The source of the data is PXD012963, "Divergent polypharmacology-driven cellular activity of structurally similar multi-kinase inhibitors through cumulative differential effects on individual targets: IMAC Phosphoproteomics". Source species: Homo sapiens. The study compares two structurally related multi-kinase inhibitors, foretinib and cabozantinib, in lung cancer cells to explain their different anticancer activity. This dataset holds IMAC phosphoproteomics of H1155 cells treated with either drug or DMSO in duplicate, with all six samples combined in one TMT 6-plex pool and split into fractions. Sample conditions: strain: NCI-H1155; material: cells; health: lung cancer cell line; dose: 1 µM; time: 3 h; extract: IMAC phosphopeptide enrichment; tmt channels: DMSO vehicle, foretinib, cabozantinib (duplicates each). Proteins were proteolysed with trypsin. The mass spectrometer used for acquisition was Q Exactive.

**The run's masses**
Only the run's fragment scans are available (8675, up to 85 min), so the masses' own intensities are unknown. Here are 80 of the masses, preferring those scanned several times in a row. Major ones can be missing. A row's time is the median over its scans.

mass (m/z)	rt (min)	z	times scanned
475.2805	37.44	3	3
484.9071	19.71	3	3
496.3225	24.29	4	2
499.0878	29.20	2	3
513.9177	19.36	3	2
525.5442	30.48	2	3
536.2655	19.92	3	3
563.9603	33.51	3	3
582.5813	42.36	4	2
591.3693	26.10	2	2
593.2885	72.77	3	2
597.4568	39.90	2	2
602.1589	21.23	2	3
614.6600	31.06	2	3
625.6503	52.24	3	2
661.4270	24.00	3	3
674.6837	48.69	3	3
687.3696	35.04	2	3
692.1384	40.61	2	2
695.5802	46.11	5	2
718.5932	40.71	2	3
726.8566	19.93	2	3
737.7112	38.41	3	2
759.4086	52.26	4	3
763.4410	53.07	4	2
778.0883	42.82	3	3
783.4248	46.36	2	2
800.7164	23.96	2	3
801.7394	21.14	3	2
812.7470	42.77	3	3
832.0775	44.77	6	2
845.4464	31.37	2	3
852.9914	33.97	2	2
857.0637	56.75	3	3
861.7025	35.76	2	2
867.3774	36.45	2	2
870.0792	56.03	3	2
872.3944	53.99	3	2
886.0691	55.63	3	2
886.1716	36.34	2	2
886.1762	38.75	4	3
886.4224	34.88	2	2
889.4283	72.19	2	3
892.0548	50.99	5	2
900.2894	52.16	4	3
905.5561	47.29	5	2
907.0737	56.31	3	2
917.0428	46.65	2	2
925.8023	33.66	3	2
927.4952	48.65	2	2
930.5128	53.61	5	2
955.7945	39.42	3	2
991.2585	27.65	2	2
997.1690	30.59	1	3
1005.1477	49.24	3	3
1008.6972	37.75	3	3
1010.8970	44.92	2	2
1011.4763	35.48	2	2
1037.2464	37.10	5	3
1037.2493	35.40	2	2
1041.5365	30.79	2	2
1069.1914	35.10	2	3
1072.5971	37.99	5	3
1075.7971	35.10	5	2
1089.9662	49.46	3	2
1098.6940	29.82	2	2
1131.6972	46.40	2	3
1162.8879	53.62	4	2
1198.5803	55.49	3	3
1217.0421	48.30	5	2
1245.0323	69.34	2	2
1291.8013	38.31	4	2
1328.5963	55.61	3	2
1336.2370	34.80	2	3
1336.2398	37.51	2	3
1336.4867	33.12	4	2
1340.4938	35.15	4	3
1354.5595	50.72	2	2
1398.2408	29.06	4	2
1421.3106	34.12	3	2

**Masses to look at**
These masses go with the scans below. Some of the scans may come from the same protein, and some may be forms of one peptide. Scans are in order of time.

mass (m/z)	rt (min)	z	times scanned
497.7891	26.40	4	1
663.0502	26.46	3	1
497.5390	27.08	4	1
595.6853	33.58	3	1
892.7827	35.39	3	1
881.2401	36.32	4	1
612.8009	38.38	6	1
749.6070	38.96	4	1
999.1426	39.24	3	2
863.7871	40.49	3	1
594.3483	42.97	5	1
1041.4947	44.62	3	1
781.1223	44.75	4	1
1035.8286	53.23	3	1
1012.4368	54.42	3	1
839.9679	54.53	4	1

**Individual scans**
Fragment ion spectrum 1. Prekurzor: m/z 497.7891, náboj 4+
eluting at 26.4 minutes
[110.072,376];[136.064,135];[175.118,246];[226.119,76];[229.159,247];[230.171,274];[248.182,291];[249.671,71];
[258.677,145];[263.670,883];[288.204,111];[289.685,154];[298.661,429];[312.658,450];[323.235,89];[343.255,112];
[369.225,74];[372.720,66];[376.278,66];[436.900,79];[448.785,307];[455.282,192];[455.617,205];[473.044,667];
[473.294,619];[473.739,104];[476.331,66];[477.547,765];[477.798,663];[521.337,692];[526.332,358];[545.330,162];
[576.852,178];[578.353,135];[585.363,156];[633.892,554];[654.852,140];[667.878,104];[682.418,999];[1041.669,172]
Ranked matches:
1. (tmt)-ARS(ph)PPQPLGELK(tmt)R selected as M+1 | 99%
Protein: Uncharacterized protein MISP3 (MISP3, Q96FF7)
What each peak is: 175.118 is y1 | 226.119 is PQ internal | 229.159 is b2++ | 230.171 is whole tag | 263.670 is b3-H3PO4++ | 312.658 is b3++ | 323.235 is y3++ | 455.282 is y10+++ | 455.617 is y10+++ M+1 | 473.044 is parent-H3PO4++++ | 473.294 is parent-H3PO4++++ M+1 | 473.739 is b6++ | 521.337 is y7++ | 526.332 is b3-H3PO4 | 576.852 is y8-NH3++ | 585.363 is y8++ | 633.892 is y9++ | 682.418 is y10++ | 1041.669 is y7

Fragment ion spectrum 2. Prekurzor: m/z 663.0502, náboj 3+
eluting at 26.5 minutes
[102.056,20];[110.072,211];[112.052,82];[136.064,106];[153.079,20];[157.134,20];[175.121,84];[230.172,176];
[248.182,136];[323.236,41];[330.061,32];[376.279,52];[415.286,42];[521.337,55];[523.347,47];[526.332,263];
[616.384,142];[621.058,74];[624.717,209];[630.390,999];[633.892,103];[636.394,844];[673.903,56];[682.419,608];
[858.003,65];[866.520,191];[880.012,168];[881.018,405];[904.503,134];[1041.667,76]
Ranked matches:
1. (tmt)-ARS(ph)PPQPLGELK(tmt)R | 90%
Protein: Uncharacterized protein MISP3 (MISP3, Q96FF7)
What each peak is: 102.056 is immonium E | 175.121 is y1 | 230.172 is whole tag | 323.236 is y3++ | 521.337 is y7++ | 526.332 is b3-H3PO4 | 630.390 is parent-H3PO4+++ | 633.892 is y9++ | 673.903 is y10-NH3++ | 682.419 is y10++ | 1041.667 is y7

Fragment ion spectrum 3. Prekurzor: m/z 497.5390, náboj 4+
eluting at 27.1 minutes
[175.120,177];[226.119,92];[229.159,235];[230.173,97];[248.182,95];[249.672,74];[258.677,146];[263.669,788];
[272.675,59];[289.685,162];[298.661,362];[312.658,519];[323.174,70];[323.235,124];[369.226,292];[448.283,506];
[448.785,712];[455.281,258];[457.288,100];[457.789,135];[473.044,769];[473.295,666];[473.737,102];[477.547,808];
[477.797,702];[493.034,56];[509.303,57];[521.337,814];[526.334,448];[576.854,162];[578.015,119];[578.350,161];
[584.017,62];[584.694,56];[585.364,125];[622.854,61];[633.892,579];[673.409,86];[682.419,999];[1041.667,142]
The same neutral mass as scan 2, at another charge. Shared peaks include scan 2's y1, y3++, y7, y7++, y9++ and y10++.
Ranked matches:
1. (tmt)-ARS(ph)PPQPLGELK(tmt)R | 99%
Protein: Uncharacterized protein MISP3 (MISP3, Q96FF7)
What each peak is: 175.120 is y1 | 226.119 is PQ internal | 229.159 is b2++ | 230.173 is whole tag | 263.669 is b3-H3PO4++ | 312.658 is b3++ | 323.174 is PPQ internal | 323.235 is y3++ | 455.281 is y10+++ | 473.044 is parent-H3PO4++++ | 473.295 is parent-H3PO4++++ M+1 | 473.737 is b6++ | 493.034 is parent-H2O++++ | 521.337 is y7++ | 526.334 is b3-H3PO4 | 576.854 is y8-NH3++ | 585.364 is y8++ | 622.854 is b10-H3PO4++ | 633.892 is y9++ | 673.409 is y10-H2O++ | 682.419 is y10++ | 1041.667 is y7

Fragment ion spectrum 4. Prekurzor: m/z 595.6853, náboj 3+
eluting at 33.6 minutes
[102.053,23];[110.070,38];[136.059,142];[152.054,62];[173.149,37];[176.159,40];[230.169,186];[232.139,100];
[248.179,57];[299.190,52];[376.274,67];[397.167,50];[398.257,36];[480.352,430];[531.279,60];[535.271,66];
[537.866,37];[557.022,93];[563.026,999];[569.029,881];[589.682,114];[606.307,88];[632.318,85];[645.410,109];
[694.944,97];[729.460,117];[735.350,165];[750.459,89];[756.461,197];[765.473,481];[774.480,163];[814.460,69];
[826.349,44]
Ranked matches:
1. (tmt)-S(ph)VSQDLIK(tmt)K(tmt) | 98%
Protein: LIM and calponin homology domains-containing protein 1 (LIMCH1, Q9UPQ0)
What each peak is: 230.169 is whole tag | 376.274 is y1 | 397.167 is b1 | 398.257 is b2-H3PO4 | 480.352 is y4++ | 537.866 is y5++ | 563.026 is parent-H3PO4+++ | 589.682 is parent-H2O+++ | 645.410 is y7++ | 694.944 is y8++ | 826.349 is b5

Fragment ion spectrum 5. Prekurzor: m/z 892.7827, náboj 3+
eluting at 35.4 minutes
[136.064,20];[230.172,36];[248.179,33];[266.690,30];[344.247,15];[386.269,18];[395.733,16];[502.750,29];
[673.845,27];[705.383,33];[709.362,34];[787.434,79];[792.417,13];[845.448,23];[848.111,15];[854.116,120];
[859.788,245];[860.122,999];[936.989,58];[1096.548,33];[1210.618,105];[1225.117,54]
Ranked matches:
1. (tmt)-RSYS(ph)SPDITQAIQEEEK(tmt)R selected as M+1 | 40%
2. (tmt)-RS(ph)YSSPDITQAIQEEEK(tmt)R selected as M+1 | 30%
3. (tmt)-RSYSS(ph)PDITQAIQEEEK(tmt)R selected as M+1 | 20%
These differ only in where the modification sits.
Protein: Ubiquitin carboxyl-terminal hydrolase 8 (USP8, P40818)
What each peak is, taking the likeliest candidate: 266.690 is y2++ | 386.269 is b1 | 395.733 is y4++ | 502.750 is b7-H3PO4++ | 673.845 is b10-H3PO4++ | 705.383 is b4-H3PO4 | 709.362 is b11-H3PO4++ | 787.434 is y11++ | 792.417 is b5-H3PO4 | 859.788 is parent-H3PO4+++ | 860.122 is parent-H3PO4+++ M+1 | 936.989 is y14++ | 1096.548 is y17-H3PO4++

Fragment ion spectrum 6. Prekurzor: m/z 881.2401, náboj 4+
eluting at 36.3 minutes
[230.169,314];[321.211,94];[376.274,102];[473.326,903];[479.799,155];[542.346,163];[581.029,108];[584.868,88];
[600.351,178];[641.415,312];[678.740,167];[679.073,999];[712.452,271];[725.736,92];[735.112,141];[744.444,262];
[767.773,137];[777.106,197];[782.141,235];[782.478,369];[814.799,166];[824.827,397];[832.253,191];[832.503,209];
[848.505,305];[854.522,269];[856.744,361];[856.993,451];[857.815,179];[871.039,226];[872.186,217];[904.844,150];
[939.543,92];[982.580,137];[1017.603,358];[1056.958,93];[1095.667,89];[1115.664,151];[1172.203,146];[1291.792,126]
Ranked matches:
1. (tmt)-ELEK(tmt)PIQSK(tmt)PQS(ph)PVIQAAAVS(ph)PK(tmt) | 95%
Protein: Brefeldin A-inhibited guanine nucleotide-exchange protein 2 (ARFGEF2, Q9Y6D5)
What each peak is: 230.169 is whole tag | 321.211 is y4-H3PO4++ | 376.274 is y1 | 473.326 is y2 | 479.799 is b4++ | 542.346 is y3-H3PO4 | 581.029 is b9+++ | 584.868 is b6++ | 641.415 is y4-H3PO4 | 712.452 is y5-H3PO4 | 777.106 is b14+++ | 814.799 is b15+++ | 854.522 is y7-H3PO4 | 856.744 is parent-H3PO4++++ | 856.993 is parent-H3PO4++++ M+1 | 871.039 is b9++ | 904.844 is b18+++ | 982.580 is y8-H3PO4 | 1095.667 is y9-H3PO4 | 1291.792 is y11-H3PO4

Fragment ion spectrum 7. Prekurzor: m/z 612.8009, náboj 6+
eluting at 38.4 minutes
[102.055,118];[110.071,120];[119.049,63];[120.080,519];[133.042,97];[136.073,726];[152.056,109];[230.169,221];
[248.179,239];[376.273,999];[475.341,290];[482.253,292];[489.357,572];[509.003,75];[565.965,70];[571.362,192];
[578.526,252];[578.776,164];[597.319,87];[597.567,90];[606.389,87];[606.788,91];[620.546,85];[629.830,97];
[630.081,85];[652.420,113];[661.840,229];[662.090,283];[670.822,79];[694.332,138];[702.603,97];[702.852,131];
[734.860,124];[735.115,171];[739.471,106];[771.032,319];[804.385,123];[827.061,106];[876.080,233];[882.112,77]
Ranked matches:
1. (tmt)-HDPDLHMHQGYDK(tmt)YDVSEFC(cam)SYIK(tmt) | 90%
Protein: Cell division cycle-associated protein 2 (CDCA2, Q69YH5)
What each peak is: 102.055 is immonium E | 110.071 is immonium H | 120.080 is immonium F | 133.042 is immonium C(cam) | 136.073 is immonium Y | 230.169 is whole tag | 376.273 is y1 | 482.253 is b2 | 489.357 is y2 | 606.788 is b8++ | 652.420 is y3 | 670.822 is b9++ | 694.332 is b4 | 771.032 is b15+++ | 876.080 is b18+++

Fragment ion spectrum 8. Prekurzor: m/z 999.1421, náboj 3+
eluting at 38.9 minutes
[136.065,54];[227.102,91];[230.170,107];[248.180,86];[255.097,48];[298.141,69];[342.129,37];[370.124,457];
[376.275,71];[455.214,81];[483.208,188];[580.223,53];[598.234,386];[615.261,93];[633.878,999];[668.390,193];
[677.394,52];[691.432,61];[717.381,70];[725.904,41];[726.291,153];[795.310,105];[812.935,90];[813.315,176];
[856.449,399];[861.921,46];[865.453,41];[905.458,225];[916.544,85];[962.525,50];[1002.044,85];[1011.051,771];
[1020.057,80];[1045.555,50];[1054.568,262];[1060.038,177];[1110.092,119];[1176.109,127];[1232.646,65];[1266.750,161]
Ranked matches:
1. (ac)-M(ox)EDLDQSPLVSSSDS(ph)PPRPQPAFK(tmt) | 98%
Protein: Reticulon-4 (RTN4, Q9NQC3)
What each peak is: 230.170 is whole tag | 255.097 is b2-CH4SO | 370.124 is b3-CH4SO | 376.275 is y1 | 483.208 is b4-CH4SO | 598.234 is b5-CH4SO | 633.878 is y9++ | 668.390 is y10-H3PO4++ | 691.432 is y4 | 717.381 is y10++ | 725.904 is y11-H3PO4++ | 726.291 is b6-CH4SO | 812.935 is y13-H3PO4++ | 856.449 is y14-H3PO4++ | 861.921 is y13++ | 916.544 is y6 | 962.525 is y16-H3PO4++ | 1011.051 is y17-H3PO4++ | 1054.568 is y18-H3PO4++ | 1060.038 is y17++ | 1176.109 is y20-H3PO4++ | 1232.646 is y21-H3PO4++ | 1266.750 is y9

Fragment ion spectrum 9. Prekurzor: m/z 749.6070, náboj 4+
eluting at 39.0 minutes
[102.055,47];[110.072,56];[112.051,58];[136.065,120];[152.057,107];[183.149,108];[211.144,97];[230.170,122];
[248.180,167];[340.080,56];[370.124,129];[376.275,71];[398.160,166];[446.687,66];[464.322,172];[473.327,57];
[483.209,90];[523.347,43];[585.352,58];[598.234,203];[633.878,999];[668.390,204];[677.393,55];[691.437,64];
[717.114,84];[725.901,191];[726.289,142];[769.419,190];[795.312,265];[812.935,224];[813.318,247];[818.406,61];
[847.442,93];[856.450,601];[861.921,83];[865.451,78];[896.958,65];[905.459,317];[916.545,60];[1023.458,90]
The same neutral mass as scan 8, at another charge and at about the same time. Shared peaks include scan 8's y1, y4, y6, y9++ and y13++.
Ranked matches:
1. (ac)-M(ox)EDLDQSPLVSSSDS(ph)PPRPQPAFK(tmt) | 90%
Protein: Reticulon-4 (RTN4, Q9NQC3)
What each peak is: 102.055 is immonium E | 183.149 is PL-CO internal | 211.144 is PL internal | 230.170 is whole tag | 370.124 is b3-CH4SO | 376.275 is y1 | 483.209 is b4-CH4SO | 523.347 is y2 | 585.352 is y8++ | 598.234 is b5-CH4SO | 633.878 is y9++ | 668.390 is y10-H3PO4++ | 691.437 is y4 | 725.901 is y11-H3PO4++ | 726.289 is b6-CH4SO | 769.419 is y12-H3PO4++ | 812.935 is y13-H3PO4++ | 818.406 is y12++ | 856.450 is y14-H3PO4++ | 861.921 is y13++ | 916.545 is y6 | 1023.458 is b9-CH4SO

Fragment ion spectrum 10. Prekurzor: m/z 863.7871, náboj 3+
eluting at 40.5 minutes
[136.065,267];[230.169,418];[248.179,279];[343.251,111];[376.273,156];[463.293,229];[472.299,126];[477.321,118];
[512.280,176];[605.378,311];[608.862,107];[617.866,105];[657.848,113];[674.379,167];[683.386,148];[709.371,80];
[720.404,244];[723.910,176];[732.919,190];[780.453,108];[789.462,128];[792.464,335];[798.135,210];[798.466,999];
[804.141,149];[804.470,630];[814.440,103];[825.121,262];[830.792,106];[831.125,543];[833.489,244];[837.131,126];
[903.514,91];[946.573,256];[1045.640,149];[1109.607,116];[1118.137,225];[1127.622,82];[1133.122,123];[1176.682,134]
Ranked matches:
1. (tmt)-ISS(ph)K(tmt)S(ph)PGHMVILDQTK(tmt) selected as M+1 | 40%
2. (tmt)-IS(ph)SK(tmt)S(ph)PGHMVILDQTK(tmt) selected as M+1 | 40%
3. (tmt)-IS(ph)S(ph)K(tmt)SPGHMVILDQTK(tmt) selected as M+1 | 15%
These differ only in where the modification sits.
Protein: SAFB-like transcription modulator (SLTM, Q9NWH9)
What each peak is, taking the likeliest candidate: 230.169 is whole tag | 343.251 is b1 | 376.273 is y1 | 477.321 is y2 | 512.280 is b5-H3PO4++ | 605.378 is y3 | 657.848 is b8-H3PO4++ | 720.404 is y4 | 830.792 is parent-H3PO4+++ | 831.125 is parent-H3PO4+++ M+1 | 833.489 is y5 | 946.573 is y6 | 1045.640 is y7 | 1176.682 is y8

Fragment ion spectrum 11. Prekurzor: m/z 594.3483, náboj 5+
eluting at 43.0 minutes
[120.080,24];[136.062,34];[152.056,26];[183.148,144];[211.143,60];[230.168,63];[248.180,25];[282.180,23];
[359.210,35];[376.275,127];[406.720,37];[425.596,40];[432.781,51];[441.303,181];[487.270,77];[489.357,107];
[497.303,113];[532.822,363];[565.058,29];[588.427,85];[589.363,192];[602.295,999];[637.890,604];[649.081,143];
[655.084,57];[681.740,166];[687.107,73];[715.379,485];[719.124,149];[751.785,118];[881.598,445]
Ranked matches:
1. (tmt)-EQDLPLAEAVRPK(tmt)T(ph)PPVVIK(tmt) | 90%
Protein: Synapse-associated protein 1 (SYAP1, Q96A49)
What each peak is: 183.148 is LP-CO internal | 211.143 is LP internal | 230.168 is whole tag | 282.180 is PLA internal | 359.210 is b1 | 376.275 is y1 | 441.303 is y6++ | 487.270 is b2 | 489.357 is y2 | 588.427 is y3 | 602.295 is b3 | 681.740 is y14+++ | 715.379 is b4 | 751.785 is y16+++ | 881.598 is y6

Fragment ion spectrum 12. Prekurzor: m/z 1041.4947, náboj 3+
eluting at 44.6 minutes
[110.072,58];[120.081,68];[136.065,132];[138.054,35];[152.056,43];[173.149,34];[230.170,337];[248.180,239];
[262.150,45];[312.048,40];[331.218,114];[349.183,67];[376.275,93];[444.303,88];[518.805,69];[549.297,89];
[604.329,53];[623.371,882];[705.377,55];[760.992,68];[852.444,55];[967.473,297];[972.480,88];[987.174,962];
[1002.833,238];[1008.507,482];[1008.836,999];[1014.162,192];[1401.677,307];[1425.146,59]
Ranked matches:
1. (tmt)-TIC(cam)TFDSSGFESM(ox)S(ph)PIK(tmt)ETVSSR selected as M+2 | 55%
2. (tmt)-TIC(cam)TFDS(ph)SGFESM(ox)SPIK(tmt)ETVSSR selected as M+2 | 10%
3. (tmt)-TIC(cam)TFDSS(ph)GFESM(ox)SPIK(tmt)ETVSSR selected as M+2 | 10%
4. (tmt)-TIC(cam)TFDSSGFES(ph)M(ox)SPIK(tmt)ETVSSR selected as M+2 | 10%
These differ only in where the modification sits.
Protein: Cell division cycle-associated protein 2 (CDCA2, Q69YH5)
What each peak is, taking the likeliest candidate: 120.081 is immonium F | 230.170 is whole tag | 262.150 is y2 | 331.218 is b1 | 349.183 is y3 | 444.303 is b2 | 549.297 is y5 | 604.329 is b3 | 623.371 is y9++ | 705.377 is b4 | 852.444 is b5 | 967.473 is b6

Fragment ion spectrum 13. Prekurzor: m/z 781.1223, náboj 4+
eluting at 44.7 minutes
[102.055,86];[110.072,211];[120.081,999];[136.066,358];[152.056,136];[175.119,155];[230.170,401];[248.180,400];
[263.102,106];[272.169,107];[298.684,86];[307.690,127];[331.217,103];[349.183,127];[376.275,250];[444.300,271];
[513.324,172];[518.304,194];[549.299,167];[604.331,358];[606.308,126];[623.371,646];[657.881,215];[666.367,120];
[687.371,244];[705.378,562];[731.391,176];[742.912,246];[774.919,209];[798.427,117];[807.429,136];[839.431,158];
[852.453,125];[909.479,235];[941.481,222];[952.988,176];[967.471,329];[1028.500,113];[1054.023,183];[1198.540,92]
Ranked matches:
1. (tmt)-TIC(cam)TFDSSGFESM(ox)S(ph)PIK(tmt)ETVSSR selected as M+1 | 98%
Protein: Cell division cycle-associated protein 2 (CDCA2, Q69YH5)
What each peak is: 102.055 is immonium E | 120.081 is immonium F | 175.119 is y1 | 230.170 is whole tag | 263.102 is FD internal | 331.217 is b1 | 349.183 is y3 | 444.300 is b2 | 518.304 is y7++ | 549.299 is y5 | 604.331 is b3 | 623.371 is y9++ | 657.881 is y10-H3PO4++ | 687.371 is b4-H2O | 705.378 is b4 | 731.391 is y11-H3PO4++ | 774.919 is y12-H3PO4++ | 839.431 is y13-H3PO4++ | 852.453 is b5 | 941.481 is y15-H3PO4++ | 967.471 is b6 | 1028.500 is y17-H3PO4++

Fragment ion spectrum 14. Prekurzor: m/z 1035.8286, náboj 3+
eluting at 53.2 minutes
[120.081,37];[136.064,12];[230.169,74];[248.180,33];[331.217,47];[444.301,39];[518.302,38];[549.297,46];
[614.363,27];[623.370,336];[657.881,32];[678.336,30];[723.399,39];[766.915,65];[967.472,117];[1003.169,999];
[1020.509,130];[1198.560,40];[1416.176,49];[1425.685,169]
Ranked matches:
1. (tmt)-TIC(cam)TFDSSGFESMS(ph)PIK(tmt)ETVSSR selected as M+1 | 99%
Protein: Cell division cycle-associated protein 2 (CDCA2, Q69YH5)
What each peak is: 120.081 is immonium F | 230.169 is whole tag | 331.217 is b1 | 444.301 is b2 | 518.302 is y7++ | 549.297 is y5 | 614.363 is y9-H2O++ | 623.370 is y9++ | 657.881 is y10-H3PO4++ | 678.336 is y6 | 723.399 is y11-H3PO4++ | 766.915 is y12-H3PO4++ | 967.472 is b6 | 1020.509 is y17-H3PO4++ | 1198.560 is b9

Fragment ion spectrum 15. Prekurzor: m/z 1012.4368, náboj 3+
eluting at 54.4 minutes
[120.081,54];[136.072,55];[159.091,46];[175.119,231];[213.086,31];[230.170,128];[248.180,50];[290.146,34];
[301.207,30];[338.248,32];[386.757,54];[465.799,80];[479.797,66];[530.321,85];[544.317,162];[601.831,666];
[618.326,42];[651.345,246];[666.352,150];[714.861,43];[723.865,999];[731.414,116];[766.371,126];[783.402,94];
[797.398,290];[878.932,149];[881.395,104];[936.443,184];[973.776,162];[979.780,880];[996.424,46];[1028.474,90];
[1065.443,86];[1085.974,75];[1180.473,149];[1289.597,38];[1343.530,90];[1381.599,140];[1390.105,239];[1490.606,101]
Ranked matches:
1. (tmt)-AK(tmt)NWEDEDFYDS(ph)DDDTFLDR selected as M+1 | 99%
Protein: Kanadaptin (SLC4A1AP, Q9BWU0)
What each peak is: 120.081 is immonium F | 159.091 is immonium W | 175.119 is y1 | 230.170 is whole tag | 290.146 is y2 | 301.207 is b1 | 386.757 is b3++ | 479.797 is b4++ | 544.317 is b5++ | 601.831 is b6++ | 651.345 is y5 | 666.352 is b7++ | 714.861 is b8-H2O++ | 723.865 is b8++ | 766.371 is y6 | 797.398 is b9++ | 878.932 is b10++ | 881.395 is y7 | 936.443 is b11++ | 996.424 is y8 | 1028.474 is b13-H3PO4++ | 1065.443 is y9-H3PO4 | 1085.974 is b14-H3PO4++ | 1180.473 is y10-H3PO4 | 1343.530 is y11-H3PO4 | 1381.599 is b19-H3PO4++ | 1490.606 is y12-H3PO4

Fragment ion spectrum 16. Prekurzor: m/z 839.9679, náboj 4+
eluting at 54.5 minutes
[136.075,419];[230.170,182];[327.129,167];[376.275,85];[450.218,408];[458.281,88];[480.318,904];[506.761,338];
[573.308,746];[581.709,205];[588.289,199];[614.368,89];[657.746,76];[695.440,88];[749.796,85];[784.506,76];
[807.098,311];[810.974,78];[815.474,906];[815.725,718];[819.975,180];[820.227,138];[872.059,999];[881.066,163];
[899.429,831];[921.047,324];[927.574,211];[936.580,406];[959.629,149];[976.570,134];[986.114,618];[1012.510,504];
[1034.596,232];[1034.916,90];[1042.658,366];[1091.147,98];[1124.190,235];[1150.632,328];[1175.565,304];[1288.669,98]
Ranked matches:
1. (tmt)-EVDPNDLYIVEPLK(tmt)FS(ph)PEK(tmt)K(tmt) | 99%
Protein: SUN domain-containing ossification factor (SUCO, Q9UBS9)
What each peak is: 136.075 is immonium Y | 230.170 is whole tag | 327.129 is DPN internal | 376.275 is y1 | 458.281 is b2 | 480.318 is y4++ | 573.308 is b3 | 614.368 is y9+++ | 815.474 is parent-H3PO4++++ | 815.725 is parent-H3PO4++++ M+1 | 872.059 is y9-H3PO4++ | 899.429 is b6 | 921.047 is y9++ | 936.580 is y10-H3PO4++ | 959.629 is y4 | 976.570 is y10-H2O++ | 986.114 is y11-H3PO4++ | 1012.510 is b7 | 1042.658 is y12-H3PO4++ | 1124.190 is y13-H3PO4++ | 1150.632 is b16-H3PO4++ | 1288.669 is b9

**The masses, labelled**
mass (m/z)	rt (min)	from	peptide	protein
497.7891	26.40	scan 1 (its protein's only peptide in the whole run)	(tmt)-ARS(ph)PPQPLGELK(tmt)R selected as M+1	MISP3 (rests on one peptide)
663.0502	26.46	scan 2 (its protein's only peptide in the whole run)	(tmt)-ARS(ph)PPQPLGELK(tmt)R	MISP3 (rests on one peptide)
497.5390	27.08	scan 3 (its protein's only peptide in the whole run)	(tmt)-ARS(ph)PPQPLGELK(tmt)R	MISP3 (rests on one peptide)
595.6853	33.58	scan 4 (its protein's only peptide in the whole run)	(tmt)-S(ph)VSQDLIK(tmt)K(tmt)	LIMCH1 (rests on one peptide)
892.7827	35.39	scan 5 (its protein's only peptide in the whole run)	(tmt)-RSYS(ph)SPDITQAIQEEEK(tmt)R selected as M+1 (site uncertain)	USP8 (rests on one peptide)
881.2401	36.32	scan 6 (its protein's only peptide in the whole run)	(tmt)-ELEK(tmt)PIQSK(tmt)PQS(ph)PVIQAAAVS(ph)PK(tmt)	ARFGEF2 (rests on one peptide)
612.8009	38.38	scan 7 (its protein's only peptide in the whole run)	(tmt)-HDPDLHMHQGYDK(tmt)YDVSEFC(cam)SYIK(tmt)	CDCA2 (rests on one peptide)
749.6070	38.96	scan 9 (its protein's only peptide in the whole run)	(ac)-M(ox)EDLDQSPLVSSSDS(ph)PPRPQPAFK(tmt)	RTN4 (rests on one peptide)
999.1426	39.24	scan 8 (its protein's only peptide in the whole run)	(ac)-M(ox)EDLDQSPLVSSSDS(ph)PPRPQPAFK(tmt)	RTN4 (rests on one peptide)
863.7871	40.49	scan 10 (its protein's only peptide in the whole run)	(tmt)-ISS(ph)K(tmt)S(ph)PGHMVILDQTK(tmt) selected as M+1 (site uncertain)	SLTM (rests on one peptide)
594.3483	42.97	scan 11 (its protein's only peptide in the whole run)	(tmt)-EQDLPLAEAVRPK(tmt)T(ph)PPVVIK(tmt)	SYAP1 (rests on one peptide)
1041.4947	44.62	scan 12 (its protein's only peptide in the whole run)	(tmt)-TIC(cam)TFDSSGFESM(ox)S(ph)PIK(tmt)ETVSSR selected as M+2 (site uncertain)	CDCA2 (rests on one peptide)
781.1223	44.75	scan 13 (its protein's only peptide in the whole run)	(tmt)-TIC(cam)TFDSSGFESM(ox)S(ph)PIK(tmt)ETVSSR selected as M+1	CDCA2 (rests on one peptide)
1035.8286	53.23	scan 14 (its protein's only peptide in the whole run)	(tmt)-TIC(cam)TFDSSGFESMS(ph)PIK(tmt)ETVSSR selected as M+1	CDCA2 (rests on one peptide)
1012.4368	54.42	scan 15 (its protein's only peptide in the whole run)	(tmt)-AK(tmt)NWEDEDFYDS(ph)DDDTFLDR selected as M+1	SLC4A1AP (rests on one peptide)
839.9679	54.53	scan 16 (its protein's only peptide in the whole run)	(tmt)-EVDPNDLYIVEPLK(tmt)FS(ph)PEK(tmt)K(tmt)	SUCO (rests on one peptide)

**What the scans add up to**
- Scans 7, 12, 13 and 14: 2 peptides of Cell division cycle-associated protein 2 (CDCA2, Q69YH5). These scans cover residues 641-664 and 923-945 of its 1023 residues.